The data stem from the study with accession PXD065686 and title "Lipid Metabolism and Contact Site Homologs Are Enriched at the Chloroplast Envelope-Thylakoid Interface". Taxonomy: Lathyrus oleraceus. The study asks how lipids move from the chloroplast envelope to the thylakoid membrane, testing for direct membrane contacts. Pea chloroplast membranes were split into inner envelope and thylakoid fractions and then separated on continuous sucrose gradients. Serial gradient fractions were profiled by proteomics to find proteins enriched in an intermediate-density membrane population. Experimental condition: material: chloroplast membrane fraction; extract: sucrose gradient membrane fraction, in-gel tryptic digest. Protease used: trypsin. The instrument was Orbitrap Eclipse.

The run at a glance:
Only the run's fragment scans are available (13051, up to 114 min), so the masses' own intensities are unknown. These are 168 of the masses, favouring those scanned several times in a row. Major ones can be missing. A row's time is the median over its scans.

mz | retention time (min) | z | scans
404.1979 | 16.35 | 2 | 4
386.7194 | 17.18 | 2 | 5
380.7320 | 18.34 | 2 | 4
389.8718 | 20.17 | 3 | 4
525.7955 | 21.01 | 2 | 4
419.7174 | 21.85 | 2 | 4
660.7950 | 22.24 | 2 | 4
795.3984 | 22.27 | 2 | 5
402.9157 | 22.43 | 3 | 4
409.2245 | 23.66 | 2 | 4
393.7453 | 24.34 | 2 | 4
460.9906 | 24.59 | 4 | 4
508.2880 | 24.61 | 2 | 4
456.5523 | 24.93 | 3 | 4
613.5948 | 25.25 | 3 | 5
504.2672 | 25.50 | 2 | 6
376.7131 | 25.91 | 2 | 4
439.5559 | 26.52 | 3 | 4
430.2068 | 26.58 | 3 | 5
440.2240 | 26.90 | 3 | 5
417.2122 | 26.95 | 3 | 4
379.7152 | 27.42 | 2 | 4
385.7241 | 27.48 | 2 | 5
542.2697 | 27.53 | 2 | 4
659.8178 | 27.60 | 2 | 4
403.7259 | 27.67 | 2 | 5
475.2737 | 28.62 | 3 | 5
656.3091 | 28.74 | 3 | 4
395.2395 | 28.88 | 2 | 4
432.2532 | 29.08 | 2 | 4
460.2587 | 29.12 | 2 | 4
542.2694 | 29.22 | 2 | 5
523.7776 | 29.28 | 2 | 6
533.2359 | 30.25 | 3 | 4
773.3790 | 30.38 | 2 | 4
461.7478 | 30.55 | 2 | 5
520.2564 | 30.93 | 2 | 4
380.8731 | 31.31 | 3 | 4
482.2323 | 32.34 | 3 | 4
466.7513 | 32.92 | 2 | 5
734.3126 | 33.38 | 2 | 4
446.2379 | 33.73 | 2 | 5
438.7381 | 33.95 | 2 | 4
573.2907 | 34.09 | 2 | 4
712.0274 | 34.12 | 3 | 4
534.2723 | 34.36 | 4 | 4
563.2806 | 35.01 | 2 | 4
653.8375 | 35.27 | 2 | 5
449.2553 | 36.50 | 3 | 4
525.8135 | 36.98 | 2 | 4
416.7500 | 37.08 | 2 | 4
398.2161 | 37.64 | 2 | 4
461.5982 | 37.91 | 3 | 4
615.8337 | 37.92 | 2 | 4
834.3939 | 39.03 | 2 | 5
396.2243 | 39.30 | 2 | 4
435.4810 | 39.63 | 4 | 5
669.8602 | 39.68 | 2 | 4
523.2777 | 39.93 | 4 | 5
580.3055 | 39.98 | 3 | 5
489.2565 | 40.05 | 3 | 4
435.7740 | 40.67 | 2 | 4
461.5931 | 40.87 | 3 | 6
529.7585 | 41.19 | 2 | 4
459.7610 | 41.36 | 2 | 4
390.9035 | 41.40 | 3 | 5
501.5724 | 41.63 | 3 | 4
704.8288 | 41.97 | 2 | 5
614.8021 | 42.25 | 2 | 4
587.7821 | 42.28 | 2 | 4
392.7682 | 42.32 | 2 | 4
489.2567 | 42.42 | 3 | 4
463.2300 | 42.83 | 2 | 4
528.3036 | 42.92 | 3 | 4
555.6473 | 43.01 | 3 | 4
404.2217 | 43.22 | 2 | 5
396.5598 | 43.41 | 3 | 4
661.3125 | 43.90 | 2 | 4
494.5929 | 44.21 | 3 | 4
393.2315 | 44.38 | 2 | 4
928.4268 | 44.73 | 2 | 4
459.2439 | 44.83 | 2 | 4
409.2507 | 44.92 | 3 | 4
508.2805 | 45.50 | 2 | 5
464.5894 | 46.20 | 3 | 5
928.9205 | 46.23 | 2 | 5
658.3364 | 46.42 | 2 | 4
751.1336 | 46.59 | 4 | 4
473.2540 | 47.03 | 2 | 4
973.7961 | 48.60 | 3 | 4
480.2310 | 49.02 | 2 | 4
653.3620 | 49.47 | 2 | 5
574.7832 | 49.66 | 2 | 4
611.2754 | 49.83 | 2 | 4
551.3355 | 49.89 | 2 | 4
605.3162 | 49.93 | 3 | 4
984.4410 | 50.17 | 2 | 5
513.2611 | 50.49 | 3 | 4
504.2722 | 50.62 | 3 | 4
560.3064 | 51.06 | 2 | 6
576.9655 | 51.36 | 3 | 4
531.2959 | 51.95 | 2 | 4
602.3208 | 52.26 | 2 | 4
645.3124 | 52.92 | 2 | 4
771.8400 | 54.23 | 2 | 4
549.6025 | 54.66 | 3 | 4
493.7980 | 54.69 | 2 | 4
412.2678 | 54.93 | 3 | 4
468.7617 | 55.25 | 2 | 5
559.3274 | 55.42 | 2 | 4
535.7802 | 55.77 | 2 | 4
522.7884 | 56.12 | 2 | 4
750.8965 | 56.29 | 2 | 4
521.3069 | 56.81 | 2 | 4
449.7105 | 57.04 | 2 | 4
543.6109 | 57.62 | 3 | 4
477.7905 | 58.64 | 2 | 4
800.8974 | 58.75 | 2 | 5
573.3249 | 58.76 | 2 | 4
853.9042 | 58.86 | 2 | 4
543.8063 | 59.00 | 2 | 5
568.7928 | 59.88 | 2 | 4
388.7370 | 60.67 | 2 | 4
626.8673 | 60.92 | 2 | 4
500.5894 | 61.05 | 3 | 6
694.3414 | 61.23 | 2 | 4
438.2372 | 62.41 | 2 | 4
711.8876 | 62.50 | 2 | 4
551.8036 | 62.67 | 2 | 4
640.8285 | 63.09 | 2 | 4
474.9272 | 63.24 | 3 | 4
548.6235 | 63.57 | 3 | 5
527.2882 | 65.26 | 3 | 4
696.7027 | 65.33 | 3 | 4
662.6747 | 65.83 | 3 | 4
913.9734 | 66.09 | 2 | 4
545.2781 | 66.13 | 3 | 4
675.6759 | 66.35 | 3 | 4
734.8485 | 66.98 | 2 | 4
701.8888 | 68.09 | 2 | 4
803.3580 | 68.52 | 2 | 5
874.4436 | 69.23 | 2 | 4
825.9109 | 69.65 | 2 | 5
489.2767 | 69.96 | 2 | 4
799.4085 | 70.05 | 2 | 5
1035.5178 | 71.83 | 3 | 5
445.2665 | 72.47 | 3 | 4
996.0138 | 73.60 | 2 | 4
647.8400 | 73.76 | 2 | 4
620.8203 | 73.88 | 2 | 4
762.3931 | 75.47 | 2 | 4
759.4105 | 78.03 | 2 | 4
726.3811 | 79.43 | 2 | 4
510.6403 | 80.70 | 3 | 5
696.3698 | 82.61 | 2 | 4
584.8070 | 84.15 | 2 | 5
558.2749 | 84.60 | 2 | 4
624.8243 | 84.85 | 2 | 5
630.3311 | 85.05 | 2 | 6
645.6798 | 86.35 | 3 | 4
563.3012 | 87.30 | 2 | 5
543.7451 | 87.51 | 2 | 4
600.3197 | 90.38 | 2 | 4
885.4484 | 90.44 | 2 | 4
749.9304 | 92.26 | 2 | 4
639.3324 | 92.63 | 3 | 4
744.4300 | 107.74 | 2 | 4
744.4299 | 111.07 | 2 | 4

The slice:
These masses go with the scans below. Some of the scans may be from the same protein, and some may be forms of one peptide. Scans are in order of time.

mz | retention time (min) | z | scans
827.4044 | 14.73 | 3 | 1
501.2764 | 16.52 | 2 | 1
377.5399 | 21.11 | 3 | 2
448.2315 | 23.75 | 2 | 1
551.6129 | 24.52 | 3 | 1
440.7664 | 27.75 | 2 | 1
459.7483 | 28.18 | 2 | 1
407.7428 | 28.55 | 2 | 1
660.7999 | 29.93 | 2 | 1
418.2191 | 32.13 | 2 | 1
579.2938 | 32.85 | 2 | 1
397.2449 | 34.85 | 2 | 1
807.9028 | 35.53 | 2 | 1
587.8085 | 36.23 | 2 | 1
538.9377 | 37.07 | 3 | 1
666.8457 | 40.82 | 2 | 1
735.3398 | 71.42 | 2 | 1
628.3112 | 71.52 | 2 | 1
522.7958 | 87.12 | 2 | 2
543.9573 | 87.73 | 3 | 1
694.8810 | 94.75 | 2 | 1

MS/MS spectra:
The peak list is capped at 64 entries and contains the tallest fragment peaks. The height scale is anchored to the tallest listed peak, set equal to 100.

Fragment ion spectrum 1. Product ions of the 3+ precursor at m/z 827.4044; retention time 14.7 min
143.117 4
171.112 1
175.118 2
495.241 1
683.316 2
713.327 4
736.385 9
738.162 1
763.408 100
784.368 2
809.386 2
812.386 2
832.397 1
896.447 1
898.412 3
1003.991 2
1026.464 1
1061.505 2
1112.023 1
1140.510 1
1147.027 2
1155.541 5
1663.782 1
Peak labels:
495.241  y(5)
683.316  y(7) +ST
784.368  y(8) +T
898.412  y(9) +N
1026.464  y(10) +Q
1140.510  y(11) +N
1663.782  y(16)
832.397  y(16)^2+
896.447  y(17)^2+ +K
1003.991  y(19)^2+ +SQ
1061.505  y(20)^2+ +D
1112.023  y(21)^2+ +T
1155.541  y(22)^2+ +S
171.112  b(2) +AV
1147.027  y(22)-NH3^2+
143.117  a(2)
Candidate peptides:
1. AVSTDSQKPLAQNNQNTSTSSSSK: high, 99%

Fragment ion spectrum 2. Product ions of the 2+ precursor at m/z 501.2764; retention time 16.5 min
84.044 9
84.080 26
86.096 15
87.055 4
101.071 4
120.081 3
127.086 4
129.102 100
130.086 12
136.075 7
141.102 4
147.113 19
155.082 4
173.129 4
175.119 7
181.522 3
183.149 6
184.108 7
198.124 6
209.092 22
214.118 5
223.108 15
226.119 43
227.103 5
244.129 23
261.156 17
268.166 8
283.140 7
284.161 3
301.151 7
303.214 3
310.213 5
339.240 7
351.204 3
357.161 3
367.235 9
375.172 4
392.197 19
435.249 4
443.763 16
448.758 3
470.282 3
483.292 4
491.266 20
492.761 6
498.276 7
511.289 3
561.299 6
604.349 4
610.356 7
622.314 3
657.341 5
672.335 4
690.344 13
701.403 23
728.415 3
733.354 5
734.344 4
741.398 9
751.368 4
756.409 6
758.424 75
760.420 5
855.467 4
Peak labels:
147.113  y(1) +K
261.156  y(2) +N
392.197  y(3) +M
491.266  y(4) +V
604.349  y(5) +I
701.403  y(6) +P
351.204  y(6)^2+
758.424  y(7) +G
443.763  y(8)^2+ +K
244.129  b(2) +DK
301.151  b(3) +G
511.289  b(5) +PI
610.356  b(6) +V
741.398  b(7) +M
129.102  y(1)-H2O
130.086  y(1)-NH3
375.172  y(3)-NH3
435.249  y(8)-NH3^2+
226.119  b(2)-H2O
227.103  b(2)-NH3
283.140  b(3)-H2O
483.292  a(5)
492.761  parent-NH3^2+
127.086  GP-CO internal
155.082  GP internal
268.166  GPI internal
310.213  PIV internal
367.235  GPIV internal
84.080  imm. K-NH3
86.096  imm. L/I
87.055  imm. N
Candidate peptides:
1. DKGPIVMNK: high, 99%

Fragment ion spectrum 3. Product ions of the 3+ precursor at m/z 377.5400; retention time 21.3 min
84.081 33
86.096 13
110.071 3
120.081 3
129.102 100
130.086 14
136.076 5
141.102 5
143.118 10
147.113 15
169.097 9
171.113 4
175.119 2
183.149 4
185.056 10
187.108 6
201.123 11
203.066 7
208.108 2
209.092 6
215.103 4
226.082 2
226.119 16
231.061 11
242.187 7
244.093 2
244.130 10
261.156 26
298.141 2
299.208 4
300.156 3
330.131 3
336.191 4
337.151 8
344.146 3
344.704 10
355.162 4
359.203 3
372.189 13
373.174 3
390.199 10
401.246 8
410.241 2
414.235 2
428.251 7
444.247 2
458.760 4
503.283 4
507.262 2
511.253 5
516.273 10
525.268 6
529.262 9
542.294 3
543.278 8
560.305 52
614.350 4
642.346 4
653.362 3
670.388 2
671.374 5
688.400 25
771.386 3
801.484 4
Peak labels:
147.113  y(1) +K
261.156  y(2) +N
390.199  y(3) +E
503.283  y(4) +I
560.305  y(5) +G
688.400  y(6) +K
344.704  y(6)^2+
801.484  y(7) +L
401.246  y(7)^2+
458.760  y(8)^2+ +D
516.273  y(9)^2+ +D
215.103  b(2) +VD
330.131  b(3) +D
129.102  y(1)-H2O
130.086  y(1)-NH3
244.130  y(2)-NH3
372.189  y(3)-H2O
373.174  y(3)-NH3
542.294  y(5)-H2O
543.278  y(5)-NH3
670.388  y(6)-H2O
671.374  y(6)-NH3
336.191  y(6)-NH3^2+
507.262  y(9)-H2O^2+
187.108  a(2)
143.118  GI-CO internal
171.113  GI internal
203.066  DD-CO internal
226.082  EN-H2O internal
231.061  DD internal
242.187  LK internal
244.093  EN internal
299.208  LKG internal
300.156  GIE internal
344.146  DDL internal
414.235  DLKG internal
428.251  KGIE internal
84.081  imm. K-NH3
86.096  imm. L/I
Candidate peptides:
1. VDDLKGIENK: high, 99%

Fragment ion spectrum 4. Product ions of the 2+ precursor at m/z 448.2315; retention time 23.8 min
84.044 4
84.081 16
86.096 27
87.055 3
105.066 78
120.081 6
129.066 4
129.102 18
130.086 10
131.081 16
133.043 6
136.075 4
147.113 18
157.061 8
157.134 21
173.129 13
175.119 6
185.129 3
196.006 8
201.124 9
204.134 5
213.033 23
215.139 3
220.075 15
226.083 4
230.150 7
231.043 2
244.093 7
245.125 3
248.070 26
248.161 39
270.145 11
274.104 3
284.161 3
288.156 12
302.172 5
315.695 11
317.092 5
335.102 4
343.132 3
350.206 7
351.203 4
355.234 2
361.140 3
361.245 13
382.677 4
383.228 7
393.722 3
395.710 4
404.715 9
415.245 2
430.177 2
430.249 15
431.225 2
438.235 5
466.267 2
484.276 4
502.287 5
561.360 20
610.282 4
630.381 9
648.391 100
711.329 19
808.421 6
Peak labels:
147.113  y(1) +K
248.161  y(2) +T
361.245  y(3) +L
561.360  y(5) +LS
648.391  y(6) +S
808.421  y(7) +C(cam)
404.715  y(7)^2+
248.070  b(2) +SC(cam)
335.102  b(3) +S
129.102  y(1)-H2O
130.086  y(1)-NH3
230.150  y(2)-H2O
630.381  y(6)-H2O
315.695  y(6)-H2O^2+
395.710  y(7)-H2O^2+
317.092  b(3)-H2O
430.177  b(4)-H2O
220.075  a(2)
173.129  SL-CO internal
201.124  SL internal
215.139  LT internal
270.145  SLS-H2O internal
284.161  SLT-H2O internal
288.156  SLS internal
302.172  SLT internal
84.081  imm. K-NH3
86.096  imm. L/I
133.043  imm. C(cam)
Candidate peptides:
1. SC(cam)SLSLTK: high, 99%

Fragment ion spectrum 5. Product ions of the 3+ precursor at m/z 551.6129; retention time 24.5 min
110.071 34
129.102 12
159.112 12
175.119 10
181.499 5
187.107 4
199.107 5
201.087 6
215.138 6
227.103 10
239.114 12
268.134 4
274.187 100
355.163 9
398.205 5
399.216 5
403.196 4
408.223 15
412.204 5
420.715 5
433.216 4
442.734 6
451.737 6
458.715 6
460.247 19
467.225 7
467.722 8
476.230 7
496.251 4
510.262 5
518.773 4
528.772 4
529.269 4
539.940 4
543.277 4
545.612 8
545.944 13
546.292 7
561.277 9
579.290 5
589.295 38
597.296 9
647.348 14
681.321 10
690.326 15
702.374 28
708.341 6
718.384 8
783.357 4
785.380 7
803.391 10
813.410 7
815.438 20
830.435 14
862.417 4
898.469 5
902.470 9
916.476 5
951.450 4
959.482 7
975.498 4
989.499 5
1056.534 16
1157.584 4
Peak labels:
175.119  y(1) +R
274.187  y(2) +V
460.247  y(4) +AD
589.295  y(5) +E
702.374  y(6) +I
830.435  y(7) +Q
959.482  y(8) +E
1056.534  y(9) +P
528.772  y(9)^2+
1157.584  y(10) +T
579.290  y(10)^2+
239.114  b(2) +HT
496.251  b(4) +EK
597.296  b(5) +T
412.204  b(7)^2+ +PE
951.450  b(8) +Q
476.230  b(8)^2+
690.326  b(12)^2+
813.410  y(7)-NH3
403.196  b(7)-H2O^2+
467.225  b(8)-H2O^2+
467.722  b(8)-NH3^2+
681.321  b(12)-H2O^2+
545.612  parent-H2O^3+
545.944  parent-NH3^3+
199.107  TP internal
201.087  EA internal
227.103  PE internal
355.163  PEQ internal
110.071  imm. H
529.269  y(9)^2+ isotope
Candidate peptides:
1. HTEKTPEQIEADVR: high, 99%

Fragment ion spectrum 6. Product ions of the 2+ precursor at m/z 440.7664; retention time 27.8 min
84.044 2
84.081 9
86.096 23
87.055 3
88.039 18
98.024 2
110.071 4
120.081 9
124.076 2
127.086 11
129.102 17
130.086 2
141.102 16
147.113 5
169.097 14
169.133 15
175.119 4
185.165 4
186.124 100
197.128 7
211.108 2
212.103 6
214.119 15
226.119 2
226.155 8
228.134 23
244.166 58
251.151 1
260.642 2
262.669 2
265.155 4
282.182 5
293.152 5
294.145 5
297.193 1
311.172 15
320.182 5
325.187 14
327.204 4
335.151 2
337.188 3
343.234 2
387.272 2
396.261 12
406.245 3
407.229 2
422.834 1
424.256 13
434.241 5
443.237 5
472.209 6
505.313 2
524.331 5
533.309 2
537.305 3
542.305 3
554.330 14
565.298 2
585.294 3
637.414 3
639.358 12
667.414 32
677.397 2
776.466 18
Peak labels:
147.113  y(1) +K
244.166  y(2) +P
343.234  y(3) +V
554.330  y(5) +NP
667.414  y(6) +I
214.119  b(2) +NV
327.204  b(3) +I
129.102  y(1)-H2O
130.086  y(1)-NH3
226.155  y(2)-H2O
537.305  y(5)-NH3
87.055  a(1)
186.124  a(2)
169.133  PV-CO internal
197.128  PV internal
212.103  NP internal
228.134  IN internal
311.172  NPV internal
325.187  INP internal
424.256  VINP internal
84.081  imm. K-NH3
86.096  imm. L/I
Candidate peptides:
1. NVINPVPK: high, 99%

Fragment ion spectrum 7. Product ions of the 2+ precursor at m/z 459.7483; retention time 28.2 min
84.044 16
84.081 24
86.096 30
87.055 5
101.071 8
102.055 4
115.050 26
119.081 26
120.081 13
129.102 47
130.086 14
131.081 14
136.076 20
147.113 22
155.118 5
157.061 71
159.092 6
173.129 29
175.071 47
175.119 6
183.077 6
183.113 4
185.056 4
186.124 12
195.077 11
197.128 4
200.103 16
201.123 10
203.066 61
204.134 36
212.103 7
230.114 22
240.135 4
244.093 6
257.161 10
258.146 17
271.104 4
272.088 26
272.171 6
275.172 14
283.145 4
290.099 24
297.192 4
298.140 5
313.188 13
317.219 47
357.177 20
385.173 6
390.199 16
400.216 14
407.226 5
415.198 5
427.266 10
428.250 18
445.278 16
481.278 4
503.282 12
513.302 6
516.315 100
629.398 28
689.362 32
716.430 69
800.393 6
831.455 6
Peak labels:
175.119  y(1) +R
516.315  y(4) +EVL
629.398  y(5) +I
831.455  y(7) +SD
175.071  b(2) +SS
290.099  b(3) +D
407.226  y(7)-H2O^2+
157.061  b(2)-H2O
272.088  b(3)-H2O
385.173  b(4)-H2O
84.044  imm. E-H2O
86.096  imm. L/I
102.055  imm. E
Candidate peptides:
1. SSDIEVLR: medium, 65%
2. SDLSLIDR: very low, 5%
More than one peptide fits the precursor and some of the fragments.

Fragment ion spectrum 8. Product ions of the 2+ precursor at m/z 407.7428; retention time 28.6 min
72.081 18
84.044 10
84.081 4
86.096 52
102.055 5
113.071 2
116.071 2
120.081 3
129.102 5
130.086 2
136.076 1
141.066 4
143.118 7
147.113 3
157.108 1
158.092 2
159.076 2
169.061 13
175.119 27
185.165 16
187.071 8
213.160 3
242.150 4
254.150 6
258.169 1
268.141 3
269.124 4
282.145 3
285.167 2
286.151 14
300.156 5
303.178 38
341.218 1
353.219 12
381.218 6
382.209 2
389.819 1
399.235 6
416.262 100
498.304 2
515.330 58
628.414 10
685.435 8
Peak labels:
175.119  y(1) +R
303.178  y(2) +Q
416.262  y(3) +I
515.330  y(4) +V
258.169  y(4)^2+
628.414  y(5) +L
685.435  y(6) +G
187.071  b(2) +EG
300.156  b(3) +L
157.108  y(1)-H2O
158.092  y(1)-NH3
285.167  y(2)-H2O
286.151  y(2)-NH3
498.304  y(4)-NH3
169.061  b(2)-H2O
282.145  b(3)-H2O
381.218  b(4)-H2O
102.055  a(1)
159.076  a(2)
185.165  LV-CO internal
213.160  LV internal
242.150  IQ internal
341.218  VIQ internal
72.081  imm. V
84.044  imm. E-H2O
86.096  imm. L/I
Candidate peptides:
1. EGLVIQR: high, 99%

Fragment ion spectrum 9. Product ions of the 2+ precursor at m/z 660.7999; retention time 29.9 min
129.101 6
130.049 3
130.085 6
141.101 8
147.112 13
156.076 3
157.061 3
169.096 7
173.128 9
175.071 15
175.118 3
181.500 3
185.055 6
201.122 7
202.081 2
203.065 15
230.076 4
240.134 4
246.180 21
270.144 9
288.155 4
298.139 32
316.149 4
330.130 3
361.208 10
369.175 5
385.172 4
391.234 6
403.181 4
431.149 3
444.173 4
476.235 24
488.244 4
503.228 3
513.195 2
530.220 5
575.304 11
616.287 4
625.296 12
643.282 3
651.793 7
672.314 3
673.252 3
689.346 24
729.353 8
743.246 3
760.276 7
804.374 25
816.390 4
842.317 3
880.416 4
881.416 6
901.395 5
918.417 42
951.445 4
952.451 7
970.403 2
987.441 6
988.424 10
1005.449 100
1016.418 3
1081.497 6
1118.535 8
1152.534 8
Peak labels:
147.112  y(1) +K
246.180  y(2) +V
361.208  y(3) +D
476.235  y(4) +D
575.304  y(5) +V
689.346  y(6) +N
804.374  y(7) +D
918.417  y(8) +N
1005.449  y(9) +S
503.228  y(9)^2+
1118.535  y(10) +L
203.065  b(2) +DS
316.149  b(3) +L
403.181  b(4) +S
129.101  y(1)-H2O
130.085  y(1)-NH3
672.314  y(6)-NH3
901.395  y(8)-NH3
987.441  y(9)-H2O
988.424  y(9)-NH3
185.055  b(2)-H2O
298.139  b(3)-H2O
385.172  b(4)-H2O
175.071  a(2)
288.155  a(3)
651.793  parent-H2O^2+
173.128  SL-CO internal
201.122  SL internal
202.081  SN internal
230.076  ND internal
330.130  VDD internal
431.149  SNDN internal
444.173  DNVD internal
Candidate peptides:
1. DSLSNDNVDDVK: high, 99%

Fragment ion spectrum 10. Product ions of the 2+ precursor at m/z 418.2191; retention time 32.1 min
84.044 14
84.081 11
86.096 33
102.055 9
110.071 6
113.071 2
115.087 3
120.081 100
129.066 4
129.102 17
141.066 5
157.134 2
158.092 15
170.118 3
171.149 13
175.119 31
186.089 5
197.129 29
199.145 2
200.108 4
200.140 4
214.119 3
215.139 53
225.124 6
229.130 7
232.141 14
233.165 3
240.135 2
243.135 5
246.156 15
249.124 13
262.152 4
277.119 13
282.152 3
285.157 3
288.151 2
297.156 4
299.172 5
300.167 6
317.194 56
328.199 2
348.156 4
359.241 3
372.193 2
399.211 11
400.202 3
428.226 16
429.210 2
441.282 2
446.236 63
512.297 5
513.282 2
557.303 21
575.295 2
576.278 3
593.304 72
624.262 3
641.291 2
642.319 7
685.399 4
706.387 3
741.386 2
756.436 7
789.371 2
Peak labels:
175.119  y(1) +R
246.156  y(2) +A
317.194  y(3) +A
446.236  y(4) +E
593.304  y(5) +F
297.156  y(5)^2+
706.387  y(6) +L
243.135  b(2) +EL
158.092  y(1)-NH3
229.130  y(2)-NH3
300.167  y(3)-NH3
428.226  y(4)-H2O
429.210  y(4)-NH3
575.295  y(5)-H2O
576.278  y(5)-NH3
288.151  y(5)-H2O^2+
225.124  b(2)-H2O
372.193  b(3)-H2O
102.055  a(1)
215.139  a(2)
249.124  FE-CO internal
277.119  FE internal
348.156  FEA internal
84.044  imm. E-H2O
86.096  imm. L/I
120.081  imm. F
Candidate peptides:
1. ELFEAAR: high, 99%
Probable second peptide in the scan: KAQLALQKGEEDLAR, 4+, precursor 418.24. Ions: b(2) 200.140, b(3) 328.199, y(3) 359.241, b(4) 441.282, y(7) 789.371

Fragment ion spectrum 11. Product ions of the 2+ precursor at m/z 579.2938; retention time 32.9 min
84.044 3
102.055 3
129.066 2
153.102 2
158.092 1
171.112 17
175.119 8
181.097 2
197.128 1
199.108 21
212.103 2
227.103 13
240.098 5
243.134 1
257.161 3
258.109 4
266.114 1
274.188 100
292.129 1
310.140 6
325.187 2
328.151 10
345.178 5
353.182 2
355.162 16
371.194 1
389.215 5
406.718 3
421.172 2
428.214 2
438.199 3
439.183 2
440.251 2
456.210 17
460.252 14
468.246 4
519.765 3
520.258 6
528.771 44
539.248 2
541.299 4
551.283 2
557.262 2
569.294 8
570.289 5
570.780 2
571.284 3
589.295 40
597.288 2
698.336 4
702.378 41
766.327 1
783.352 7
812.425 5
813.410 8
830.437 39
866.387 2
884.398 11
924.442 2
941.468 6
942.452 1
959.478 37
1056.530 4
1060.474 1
Against scan 5, the neutral mass is about 495.24 Da lighter. Shared peaks include that scan's y(2), y(4), y(5), y(6), y(7), y(8), y(9) and y(9)^2+. Moved by the same mass: scan 5's b(8) to 456.210 (b(4) here).
Peak labels:
175.119  y(1) +R
274.188  y(2) +V
389.215  y(3) +D
460.252  y(4) +A
589.295  y(5) +E
702.378  y(6) +I
830.437  y(7) +Q
959.478  y(8) +E
1056.530  y(9) +P
528.771  y(9)^2+
199.108  b(2) +TP
328.151  b(3) +E
456.210  b(4) +Q
569.294  b(5) +I
698.336  b(6) +E
884.398  b(8) +AD
158.092  y(1)-NH3
257.161  y(2)-NH3
571.284  y(5)-H2O
812.425  y(7)-H2O
813.410  y(7)-NH3
406.718  y(7)-H2O^2+
941.468  y(8)-H2O
942.452  y(8)-NH3
519.765  y(9)-H2O^2+
520.258  y(9)-NH3^2+
181.097  b(2)-H2O
310.140  b(3)-H2O
438.199  b(4)-H2O
439.183  b(4)-NH3
551.283  b(5)-H2O
866.387  b(8)-H2O
171.112  a(2)
428.214  a(4)
541.299  a(5)
570.289  parent-H2O^2+
570.780  parent-NH3^2+
227.103  PE internal
240.098  EQ-H2O internal
243.134  IE internal
258.109  EQ internal
353.182  EQI-H2O internal
355.162  PEQ internal
371.194  EQI internal
468.246  PEQI internal
597.288  PEQIE internal
84.044  imm. E-H2O
102.055  imm. E
Candidate peptides:
1. TPEQIEADVR: high, 99%

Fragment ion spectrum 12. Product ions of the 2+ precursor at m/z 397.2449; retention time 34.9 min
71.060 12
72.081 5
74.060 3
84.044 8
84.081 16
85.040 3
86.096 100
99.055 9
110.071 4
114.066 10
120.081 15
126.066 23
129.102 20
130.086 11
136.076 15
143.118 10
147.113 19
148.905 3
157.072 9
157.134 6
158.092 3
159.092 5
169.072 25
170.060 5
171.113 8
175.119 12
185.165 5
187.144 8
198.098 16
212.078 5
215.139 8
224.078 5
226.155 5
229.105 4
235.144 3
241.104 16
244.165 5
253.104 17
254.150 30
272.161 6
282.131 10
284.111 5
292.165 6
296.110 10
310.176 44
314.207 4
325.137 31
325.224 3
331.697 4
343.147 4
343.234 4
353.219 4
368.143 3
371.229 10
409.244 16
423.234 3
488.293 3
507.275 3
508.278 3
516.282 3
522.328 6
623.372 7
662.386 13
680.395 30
Peak labels:
147.113  y(1) +K
310.176  y(2) +Y
409.244  y(3) +V
522.328  y(4) +L
623.372  y(5) +T
680.395  y(6) +G
171.113  b(2) +LG
272.161  b(3) +T
129.102  y(1)-H2O
130.086  y(1)-NH3
292.165  y(2)-H2O
662.386  y(6)-H2O
331.697  y(6)-H2O^2+
254.150  b(3)-H2O
143.118  a(2)
244.165  a(3)
187.144  TL-CO internal
215.139  TL internal
314.207  TLV internal
371.229  GTLV internal
72.081  imm. V
74.060  imm. T
84.081  imm. K-NH3
86.096  imm. L/I
136.076  imm. Y
Candidate peptides:
1. LGTLVYK: high, 99%

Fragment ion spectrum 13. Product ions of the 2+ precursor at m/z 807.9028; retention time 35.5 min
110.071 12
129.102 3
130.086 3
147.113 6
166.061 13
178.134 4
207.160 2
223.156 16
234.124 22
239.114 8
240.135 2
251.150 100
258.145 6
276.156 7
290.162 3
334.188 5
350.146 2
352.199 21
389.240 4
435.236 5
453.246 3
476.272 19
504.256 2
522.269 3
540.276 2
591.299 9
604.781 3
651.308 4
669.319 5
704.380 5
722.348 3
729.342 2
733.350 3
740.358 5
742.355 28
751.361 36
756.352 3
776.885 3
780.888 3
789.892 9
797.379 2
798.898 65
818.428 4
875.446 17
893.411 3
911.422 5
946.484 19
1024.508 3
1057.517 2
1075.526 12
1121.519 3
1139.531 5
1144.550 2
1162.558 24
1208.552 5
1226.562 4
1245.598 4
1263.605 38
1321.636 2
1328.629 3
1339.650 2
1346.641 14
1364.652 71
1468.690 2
Peak labels:
147.113  y(1) +K
276.156  y(2) +E
389.240  y(3) +L
476.272  y(4) +S
591.299  y(5) +D
704.380  y(6) +L
818.428  y(7) +N
875.446  y(8) +G
946.484  y(9) +A
1075.526  y(10) +E
1162.558  y(11) +S
1263.605  y(12) +T
1364.652  y(13) +T
751.361  y(14)^2+ +H
251.150  b(2) +LH
352.199  b(3) +T
453.246  b(4) +T
540.276  b(5) +S
669.319  b(6) +E
740.358  b(7) +A
797.379  b(8) +G
911.422  b(9) +N
1024.508  b(10) +L
1139.531  b(11) +D
1226.562  b(12) +S
1339.650  b(13) +L
1468.690  b(14) +E
129.102  y(1)-H2O
130.086  y(1)-NH3
258.145  y(2)-H2O
1057.517  y(10)-H2O
1144.550  y(11)-H2O
1245.598  y(12)-H2O
1346.641  y(13)-H2O
742.355  y(14)-H2O^2+
334.188  b(3)-H2O
435.236  b(4)-H2O
522.269  b(5)-H2O
651.308  b(6)-H2O
722.348  b(7)-H2O
893.411  b(9)-H2O
1121.519  b(11)-H2O
1208.552  b(12)-H2O
604.781  b(12)-H2O^2+
1321.636  b(13)-H2O
223.156  a(2)
798.898  parent-H2O^2+
239.114  HT internal
110.071  imm. H
Candidate peptides:
1. LHTTSEAGNLDSLEK: high, 99%

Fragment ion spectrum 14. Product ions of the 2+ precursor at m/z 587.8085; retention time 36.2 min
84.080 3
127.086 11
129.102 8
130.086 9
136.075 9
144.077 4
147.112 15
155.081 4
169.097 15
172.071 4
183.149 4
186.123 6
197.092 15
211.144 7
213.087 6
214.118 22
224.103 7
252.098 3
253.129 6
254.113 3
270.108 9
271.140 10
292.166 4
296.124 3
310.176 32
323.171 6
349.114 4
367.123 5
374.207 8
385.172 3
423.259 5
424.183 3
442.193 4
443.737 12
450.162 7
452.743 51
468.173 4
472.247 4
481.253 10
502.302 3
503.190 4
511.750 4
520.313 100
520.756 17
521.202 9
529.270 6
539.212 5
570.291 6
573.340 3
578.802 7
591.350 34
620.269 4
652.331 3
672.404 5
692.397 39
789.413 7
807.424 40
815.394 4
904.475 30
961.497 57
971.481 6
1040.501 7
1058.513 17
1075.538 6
Peak labels:
147.112  y(1) +K
310.176  y(2) +Y
423.259  y(3) +L
520.313  y(4) +P
591.350  y(5) +A
692.397  y(6) +T
807.424  y(7) +D
904.475  y(8) +P
452.743  y(8)^2+
961.497  y(9) +G
481.253  y(9)^2+
1075.538  y(10) +N
214.118  b(2) +VN
271.140  b(3) +G
129.102  y(1)-H2O
130.086  y(1)-NH3
292.166  y(2)-H2O
502.302  y(4)-H2O
789.413  y(7)-H2O
443.737  y(8)-H2O^2+
472.247  y(9)-H2O^2+
1058.513  y(10)-NH3
529.270  y(10)-H2O^2+
197.092  b(2)-NH3
253.129  b(3)-H2O
254.113  b(3)-NH3
186.123  a(2)
578.802  parent-H2O^2+
127.086  GP-CO internal
144.077  NG-CO internal
155.081  GP internal
169.097  AP internal
172.071  NG internal
183.149  PL-CO internal
211.144  PL internal
213.087  PD internal
270.108  GPD internal
374.207  PLY internal
385.172  PDTA internal
84.080  imm. K-NH3
136.075  imm. Y
Candidate peptides:
1. VNGPDTAPLYK: high, 99%

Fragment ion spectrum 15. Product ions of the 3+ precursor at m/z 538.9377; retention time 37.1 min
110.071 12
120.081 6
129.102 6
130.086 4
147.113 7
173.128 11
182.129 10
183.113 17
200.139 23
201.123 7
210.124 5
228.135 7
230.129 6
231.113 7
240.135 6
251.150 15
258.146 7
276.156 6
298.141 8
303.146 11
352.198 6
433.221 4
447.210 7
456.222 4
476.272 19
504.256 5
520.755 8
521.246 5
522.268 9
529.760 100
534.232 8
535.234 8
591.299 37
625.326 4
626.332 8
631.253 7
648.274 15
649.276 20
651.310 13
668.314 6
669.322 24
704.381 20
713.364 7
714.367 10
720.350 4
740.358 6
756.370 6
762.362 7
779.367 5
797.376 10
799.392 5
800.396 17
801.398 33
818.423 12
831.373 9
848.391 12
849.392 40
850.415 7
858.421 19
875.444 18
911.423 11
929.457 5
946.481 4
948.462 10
The same neutral mass as scan 13, at another charge, but 2 min later. Recurring here: scan 13's y(1), y(2), y(4), y(5), y(6), y(7), y(8) and y(9).
Peak labels:
147.113  y(1) +K
276.156  y(2) +E
476.272  y(4) +SL
591.299  y(5) +D
704.381  y(6) +L
818.423  y(7) +N
875.444  y(8) +G
946.481  y(9) +A
251.150  b(2) +LH
352.198  b(3) +T
669.322  b(6) +TSE
740.358  b(7) +A
797.376  b(8) +G
911.423  b(9) +N
129.102  y(1)-H2O
130.086  y(1)-NH3
258.146  y(2)-H2O
230.129  y(4)-NH3^2+
801.398  y(7)-NH3
858.421  y(8)-NH3
929.457  y(9)-NH3
522.268  b(5)-H2O
651.310  b(6)-H2O
779.367  b(8)-H2O
447.210  b(9)-H2O^2+
173.128  SL-CO internal
183.113  SL-H2O internal
200.139  NL-CO internal
201.123  SL internal
228.135  NL internal
110.071  imm. H
Candidate peptides:
1. LHTTSEAGNLDSLEK: high, 99%

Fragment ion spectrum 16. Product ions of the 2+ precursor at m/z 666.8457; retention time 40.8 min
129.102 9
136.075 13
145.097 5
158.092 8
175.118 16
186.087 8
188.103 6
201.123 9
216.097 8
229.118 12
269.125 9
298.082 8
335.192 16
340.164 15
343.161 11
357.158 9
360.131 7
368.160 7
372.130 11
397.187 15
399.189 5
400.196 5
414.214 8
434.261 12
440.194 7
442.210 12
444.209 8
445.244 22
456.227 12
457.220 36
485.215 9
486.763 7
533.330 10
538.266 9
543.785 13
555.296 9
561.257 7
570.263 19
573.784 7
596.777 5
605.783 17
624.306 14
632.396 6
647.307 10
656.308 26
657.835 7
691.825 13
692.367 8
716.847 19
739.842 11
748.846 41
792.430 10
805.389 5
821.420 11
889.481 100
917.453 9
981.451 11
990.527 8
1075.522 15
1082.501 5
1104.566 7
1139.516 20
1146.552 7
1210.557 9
Peak labels:
335.192  y(3) +TSK
434.261  y(4) +V
533.330  y(5) +V
632.396  y(6) +V
792.430  y(7) +C(cam)
889.481  y(8) +P
445.244  y(8)^2+
990.527  y(9) +T
1104.566  y(10) +N
229.118  b(2) +LD
343.161  b(3) +N
444.209  b(4) +T
129.102  y(1)-H2O
486.763  y(9)-H2O^2+
543.785  y(10)-H2O^2+
201.123  a(2)
657.835  parent-H2O^2+
357.158  PC(cam)V internal
456.227  PC(cam)VV internal
555.296  PC(cam)VVV internal
Candidate peptides:
1. LDNTPC(cam)VVVTSK: high, 99%

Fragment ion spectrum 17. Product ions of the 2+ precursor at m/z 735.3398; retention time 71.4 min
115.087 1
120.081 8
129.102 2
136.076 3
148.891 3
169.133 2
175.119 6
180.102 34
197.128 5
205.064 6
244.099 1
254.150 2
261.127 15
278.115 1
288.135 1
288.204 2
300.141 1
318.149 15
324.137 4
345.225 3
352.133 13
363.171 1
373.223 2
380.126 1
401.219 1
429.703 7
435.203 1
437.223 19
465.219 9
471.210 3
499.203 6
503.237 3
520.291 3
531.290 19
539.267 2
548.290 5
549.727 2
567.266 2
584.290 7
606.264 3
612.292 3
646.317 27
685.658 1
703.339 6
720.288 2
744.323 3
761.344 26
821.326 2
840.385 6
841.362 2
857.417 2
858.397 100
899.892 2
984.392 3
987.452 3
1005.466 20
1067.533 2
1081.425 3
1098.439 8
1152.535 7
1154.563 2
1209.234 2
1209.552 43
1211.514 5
Peak labels:
175.119  y(1) +R
345.225  y(3) +VA
531.290  y(5) +GE
646.317  y(6) +D
761.344  y(7) +N(deam)
858.397  y(8) +P
429.703  y(8)^2+
1005.466  y(9) +F
503.237  y(9)^2+
1152.535  y(10) +F
1209.552  y(11) +G
261.127  b(2) +IM(ox)
318.149  b(3) +G
465.219  b(4) +F
612.292  b(5) +F
744.323  y(7)-NH3
840.385  y(8)-H2O
841.362  y(8)-NH3
987.452  y(9)-H2O
197.128  b(2)-CH4SO
254.150  b(3)-CH4SO
300.141  b(3)-H2O
401.219  b(4)-CH4SO
548.290  b(5)-CH4SO
437.223  a(4)
584.290  a(5)
703.339  parent-CH4SO^2+
205.064  M(ox)G internal
352.133  M(ox)GF internal
499.203  M(ox)GFF internal
120.081  imm. F
Candidate peptides:
1. IM(ox)GFFPN(deam)DGEVAR: high, 99%

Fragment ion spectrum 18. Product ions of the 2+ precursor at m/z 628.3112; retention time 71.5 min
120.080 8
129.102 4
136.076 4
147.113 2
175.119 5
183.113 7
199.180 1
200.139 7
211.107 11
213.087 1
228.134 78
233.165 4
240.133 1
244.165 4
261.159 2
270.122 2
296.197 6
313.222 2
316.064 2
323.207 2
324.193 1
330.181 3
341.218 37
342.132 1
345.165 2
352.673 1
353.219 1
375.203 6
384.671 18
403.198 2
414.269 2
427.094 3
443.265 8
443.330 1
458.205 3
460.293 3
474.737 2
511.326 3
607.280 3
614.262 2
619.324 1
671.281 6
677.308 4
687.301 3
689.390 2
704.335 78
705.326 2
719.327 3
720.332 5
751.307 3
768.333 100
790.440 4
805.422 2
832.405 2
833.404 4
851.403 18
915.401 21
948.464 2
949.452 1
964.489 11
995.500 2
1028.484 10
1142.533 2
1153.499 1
Peak labels:
175.119  y(1) +R
614.262  y(4) +YM(ox)E
671.281  y(5) +G
768.333  y(6) +P
384.671  y(6)^2+
915.401  y(7) +F
458.205  y(7)^2+
1028.484  y(8) +L
1142.533  y(9) +N
228.134  b(2) +LN
341.218  b(3) +L
805.422  b(7)
607.280  y(5)-CH4SO
704.335  y(6)-CH4SO
751.307  y(6)-NH3
352.673  y(6)-CH4SO^2+
851.403  y(7)-CH4SO
964.489  y(8)-CH4SO
211.107  b(2)-NH3
323.207  b(3)-H2O
324.193  b(3)-NH3
200.139  a(2)
313.222  a(3)
233.165  LF-CO internal
261.159  LF internal
375.203  NLF internal
120.080  imm. F
136.076  imm. Y
Candidate peptides:
1. LNLFPGYM(ox)ER: high, 99%

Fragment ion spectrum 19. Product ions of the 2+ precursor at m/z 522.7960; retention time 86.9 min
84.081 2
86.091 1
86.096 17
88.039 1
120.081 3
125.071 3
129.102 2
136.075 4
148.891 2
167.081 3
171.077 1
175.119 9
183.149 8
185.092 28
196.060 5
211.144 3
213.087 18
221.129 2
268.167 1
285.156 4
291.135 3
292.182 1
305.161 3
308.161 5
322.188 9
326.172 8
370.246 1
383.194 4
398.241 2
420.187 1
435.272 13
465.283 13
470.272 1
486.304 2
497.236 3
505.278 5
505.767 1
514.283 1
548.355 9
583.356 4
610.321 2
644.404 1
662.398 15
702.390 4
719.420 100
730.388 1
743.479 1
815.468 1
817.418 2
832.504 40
Peak labels:
175.119  y(1) +R
322.188  y(2) +F
435.272  y(3) +I
548.355  y(4) +L
662.398  y(5) +N
719.420  y(6) +G
832.504  y(7) +L
465.283  y(8)^2+ +P
213.087  b(2) +DP
326.172  b(3) +L
383.194  b(4) +G
497.236  b(5) +N
610.321  b(6) +L
305.161  y(2)-NH3
702.390  y(6)-NH3
308.161  b(3)-H2O
88.039  a(1)
185.092  a(2)
514.283  parent-NH3^2+
183.149  PL-CO internal
211.144  PL internal
268.167  PLG internal
285.156  LGN internal
398.241  LGNL internal
86.096  imm. L/I
120.081  imm. F
Candidate peptides:
1. DPLGNLIFR: high, 99%

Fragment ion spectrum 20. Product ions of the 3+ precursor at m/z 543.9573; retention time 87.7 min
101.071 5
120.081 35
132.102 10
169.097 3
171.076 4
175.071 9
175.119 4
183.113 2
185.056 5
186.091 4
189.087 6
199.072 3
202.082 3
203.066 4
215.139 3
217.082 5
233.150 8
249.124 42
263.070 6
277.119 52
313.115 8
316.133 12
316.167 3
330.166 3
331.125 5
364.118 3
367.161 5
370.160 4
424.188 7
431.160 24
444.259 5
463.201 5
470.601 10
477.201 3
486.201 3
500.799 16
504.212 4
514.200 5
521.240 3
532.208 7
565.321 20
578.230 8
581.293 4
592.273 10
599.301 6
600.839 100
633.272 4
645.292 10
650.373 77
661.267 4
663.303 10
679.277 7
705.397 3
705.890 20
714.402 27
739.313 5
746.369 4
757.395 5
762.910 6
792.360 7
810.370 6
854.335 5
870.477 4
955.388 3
Peak labels:
175.119  y(1) +R
444.259  y(7)^2+
500.799  y(8)^2+ +I
565.321  y(9)^2+ +E
600.839  y(10)^2+ +A
650.373  y(11)^2+ +V
714.402  y(12)^2+ +Q
203.066  b(2) +DS
331.125  b(3) +Q
757.395  y(6)-NH3
870.477  y(7)-NH3
705.397  y(12)-H2O^2+
705.890  y(12)-NH3^2+
185.056  b(2)-H2O
313.115  b(3)-H2O
175.071  a(2)
330.166  EIS internal
101.071  imm. Q
Candidate peptides:
1. DSQVAEILNEISRR: high, 99%
Probable second peptide in the scan: FEFPAM(ox)DTL, 2+, precursor 543.75. Ions: y(1) 132.102, y(2) 233.150, b(2) 277.119, b(3) 424.188, b(4) 521.240, b(5) 592.273, y(6) 663.303, b(6) 739.313, y(7) 810.370, b(7) 854.335, b(8) 955.388

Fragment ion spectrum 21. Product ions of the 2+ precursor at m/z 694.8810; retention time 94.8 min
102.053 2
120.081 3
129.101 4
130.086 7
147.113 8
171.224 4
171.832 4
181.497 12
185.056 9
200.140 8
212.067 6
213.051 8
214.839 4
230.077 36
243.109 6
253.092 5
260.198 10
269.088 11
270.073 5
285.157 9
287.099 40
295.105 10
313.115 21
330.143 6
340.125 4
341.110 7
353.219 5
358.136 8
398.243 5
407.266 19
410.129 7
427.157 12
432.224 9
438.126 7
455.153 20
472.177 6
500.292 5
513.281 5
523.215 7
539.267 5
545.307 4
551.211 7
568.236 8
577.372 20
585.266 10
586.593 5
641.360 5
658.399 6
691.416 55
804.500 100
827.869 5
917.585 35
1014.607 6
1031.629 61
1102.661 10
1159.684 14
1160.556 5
Peak labels:
147.113  y(1) +K
260.198  y(2) +L
407.266  y(3) +F
577.372  y(5) +GL
691.416  y(6) +N
804.500  y(7) +I
917.585  y(8) +I
1031.629  y(9) +N
1102.661  y(10) +A
1159.684  y(11) +G
230.077  b(2) +DN
287.099  b(3) +G
358.136  b(4) +A
472.177  b(5) +N
585.266  b(6) +I
130.086  y(1)-NH3
1014.607  y(9)-NH3
212.067  b(2)-H2O
213.051  b(2)-NH3
269.088  b(3)-H2O
270.073  b(3)-NH3
340.125  b(4)-H2O
341.110  b(4)-NH3
455.153  b(5)-NH3
568.236  b(6)-NH3
330.143  a(4)
243.109  NGA internal
285.157  ING internal
398.243  IING internal
432.224  NGLF internal
120.081  imm. F
Candidate peptides:
1. DNGANIINGLFLK: high, 99%

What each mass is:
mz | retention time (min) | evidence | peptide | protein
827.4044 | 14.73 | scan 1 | AVSTDSQKPLAQNNQNTSTSSSSK | NAD(P)-binding domain-containing protein (A0A9D4YBX7)
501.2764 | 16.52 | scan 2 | DKGPIVMNK | Armadillo-like repeats domain-containing protein (A0A9D4W7Y8)
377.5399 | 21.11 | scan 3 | VDDLKGIENK | Armadillo-like repeats domain-containing protein (A0A9D4W7Y8)
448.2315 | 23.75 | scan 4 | SC(cam)SLSLTK | RCK N-terminal domain-containing protein (A0A9D4W978)
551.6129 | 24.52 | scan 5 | HTEKTPEQIEADVR | ATP-dependent Clp protease proteolytic subunit (A0A9D4XE19)
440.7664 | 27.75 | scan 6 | NVINPVPK | RCK N-terminal domain-containing protein (A0A9D4W978)
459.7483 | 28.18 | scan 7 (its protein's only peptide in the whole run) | SSDIEVLR (uncertain) | Uncharacterized protein (A0A9D4VQS5), if the peptide is right (rests on one peptide)
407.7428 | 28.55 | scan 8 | EGLVIQR | Glutathione peroxidase (A0A9D5B1M3)
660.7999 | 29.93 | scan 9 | DSLSNDNVDDVK | Endoplasmin homolog (A0A9D4VYL1)
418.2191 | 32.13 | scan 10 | ELFEAAR | NAD(P)-binding domain-containing protein (A0A9D4YBX7)
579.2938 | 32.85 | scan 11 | TPEQIEADVR | ATP-dependent Clp protease proteolytic subunit (A0A9D4XE19)
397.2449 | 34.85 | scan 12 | LGTLVYK | Cis-prenyltransferase (A0A9D4XXT6)
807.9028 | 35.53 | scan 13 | LHTTSEAGNLDSLEK | Armadillo-like repeats domain-containing protein (A0A9D4W7Y8)
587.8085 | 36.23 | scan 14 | VNGPDTAPLYK | Glutathione peroxidase (A0A9D5B1M3)
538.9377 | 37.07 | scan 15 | LHTTSEAGNLDSLEK | Armadillo-like repeats domain-containing protein (A0A9D4W7Y8)
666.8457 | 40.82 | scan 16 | LDNTPC(cam)VVVTSK | Endoplasmin homolog (A0A9D4VYL1)
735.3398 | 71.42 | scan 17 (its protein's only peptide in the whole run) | IM(ox)GFFPN(deam)DGEVAR | NADH-ubiquinone oxidoreductase 21kDa subunit N-terminal domain-containing protein (A0A9D5BNZ0) (rests on one peptide)
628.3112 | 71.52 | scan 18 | LNLFPGYM(ox)ER | NADP-dependent oxidoreductase domain-containing protein (A0A9D4W998)
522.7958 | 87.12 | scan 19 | DPLGNLIFR | HNH nuclease domain-containing protein (A0A9D5ALM9)
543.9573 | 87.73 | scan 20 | DSQVAEILNEISRR | Armadillo-like repeats domain-containing protein (A0A9D4W7Y8)
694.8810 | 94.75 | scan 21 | DNGANIINGLFLK | Geranylgeranyl diphosphate reductase, chloroplastic (A0A9D4XD85)

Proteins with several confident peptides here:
- Scans 1 and 10: 2 peptides of NAD(P)-binding domain-containing protein (KIW84_022209, A0A9D4YBX7). These scans cover residues 55-78 and 320-326 of its 328 residues.
- Scans 2, 3, 13, 15 and 20: 4 peptides of Armadillo-like repeats domain-containing protein (KIW84_063209, A0A9D4W7Y8). These scans cover residues 172-181, 222-235, 239-247 and 302-316 of its 330 residues.
- Scans 4 and 6: 2 peptides of RCK N-terminal domain-containing protein (KIW84_063574, A0A9D4W978). These scans cover residues 359-366 and 817-824 of its 850 residues.
- Scans 5 and 11: 2 peptides of ATP-dependent Clp protease proteolytic subunit (KIW84_042322, A0A9D4XE19). These scans cover residues 249-262 of its 303 residues.
- Scans 8 and 14: 2 peptides of Glutathione peroxidase (KIW84_032241, A0A9D5B1M3). These scans cover residues 107-117 and 143-149 of its 170 residues.
- Scans 9 and 16: 2 peptides of Endoplasmin homolog (KIW84_060072, A0A9D4VYL1). These scans cover residues 652-663 and 668-679 of its 817 residues.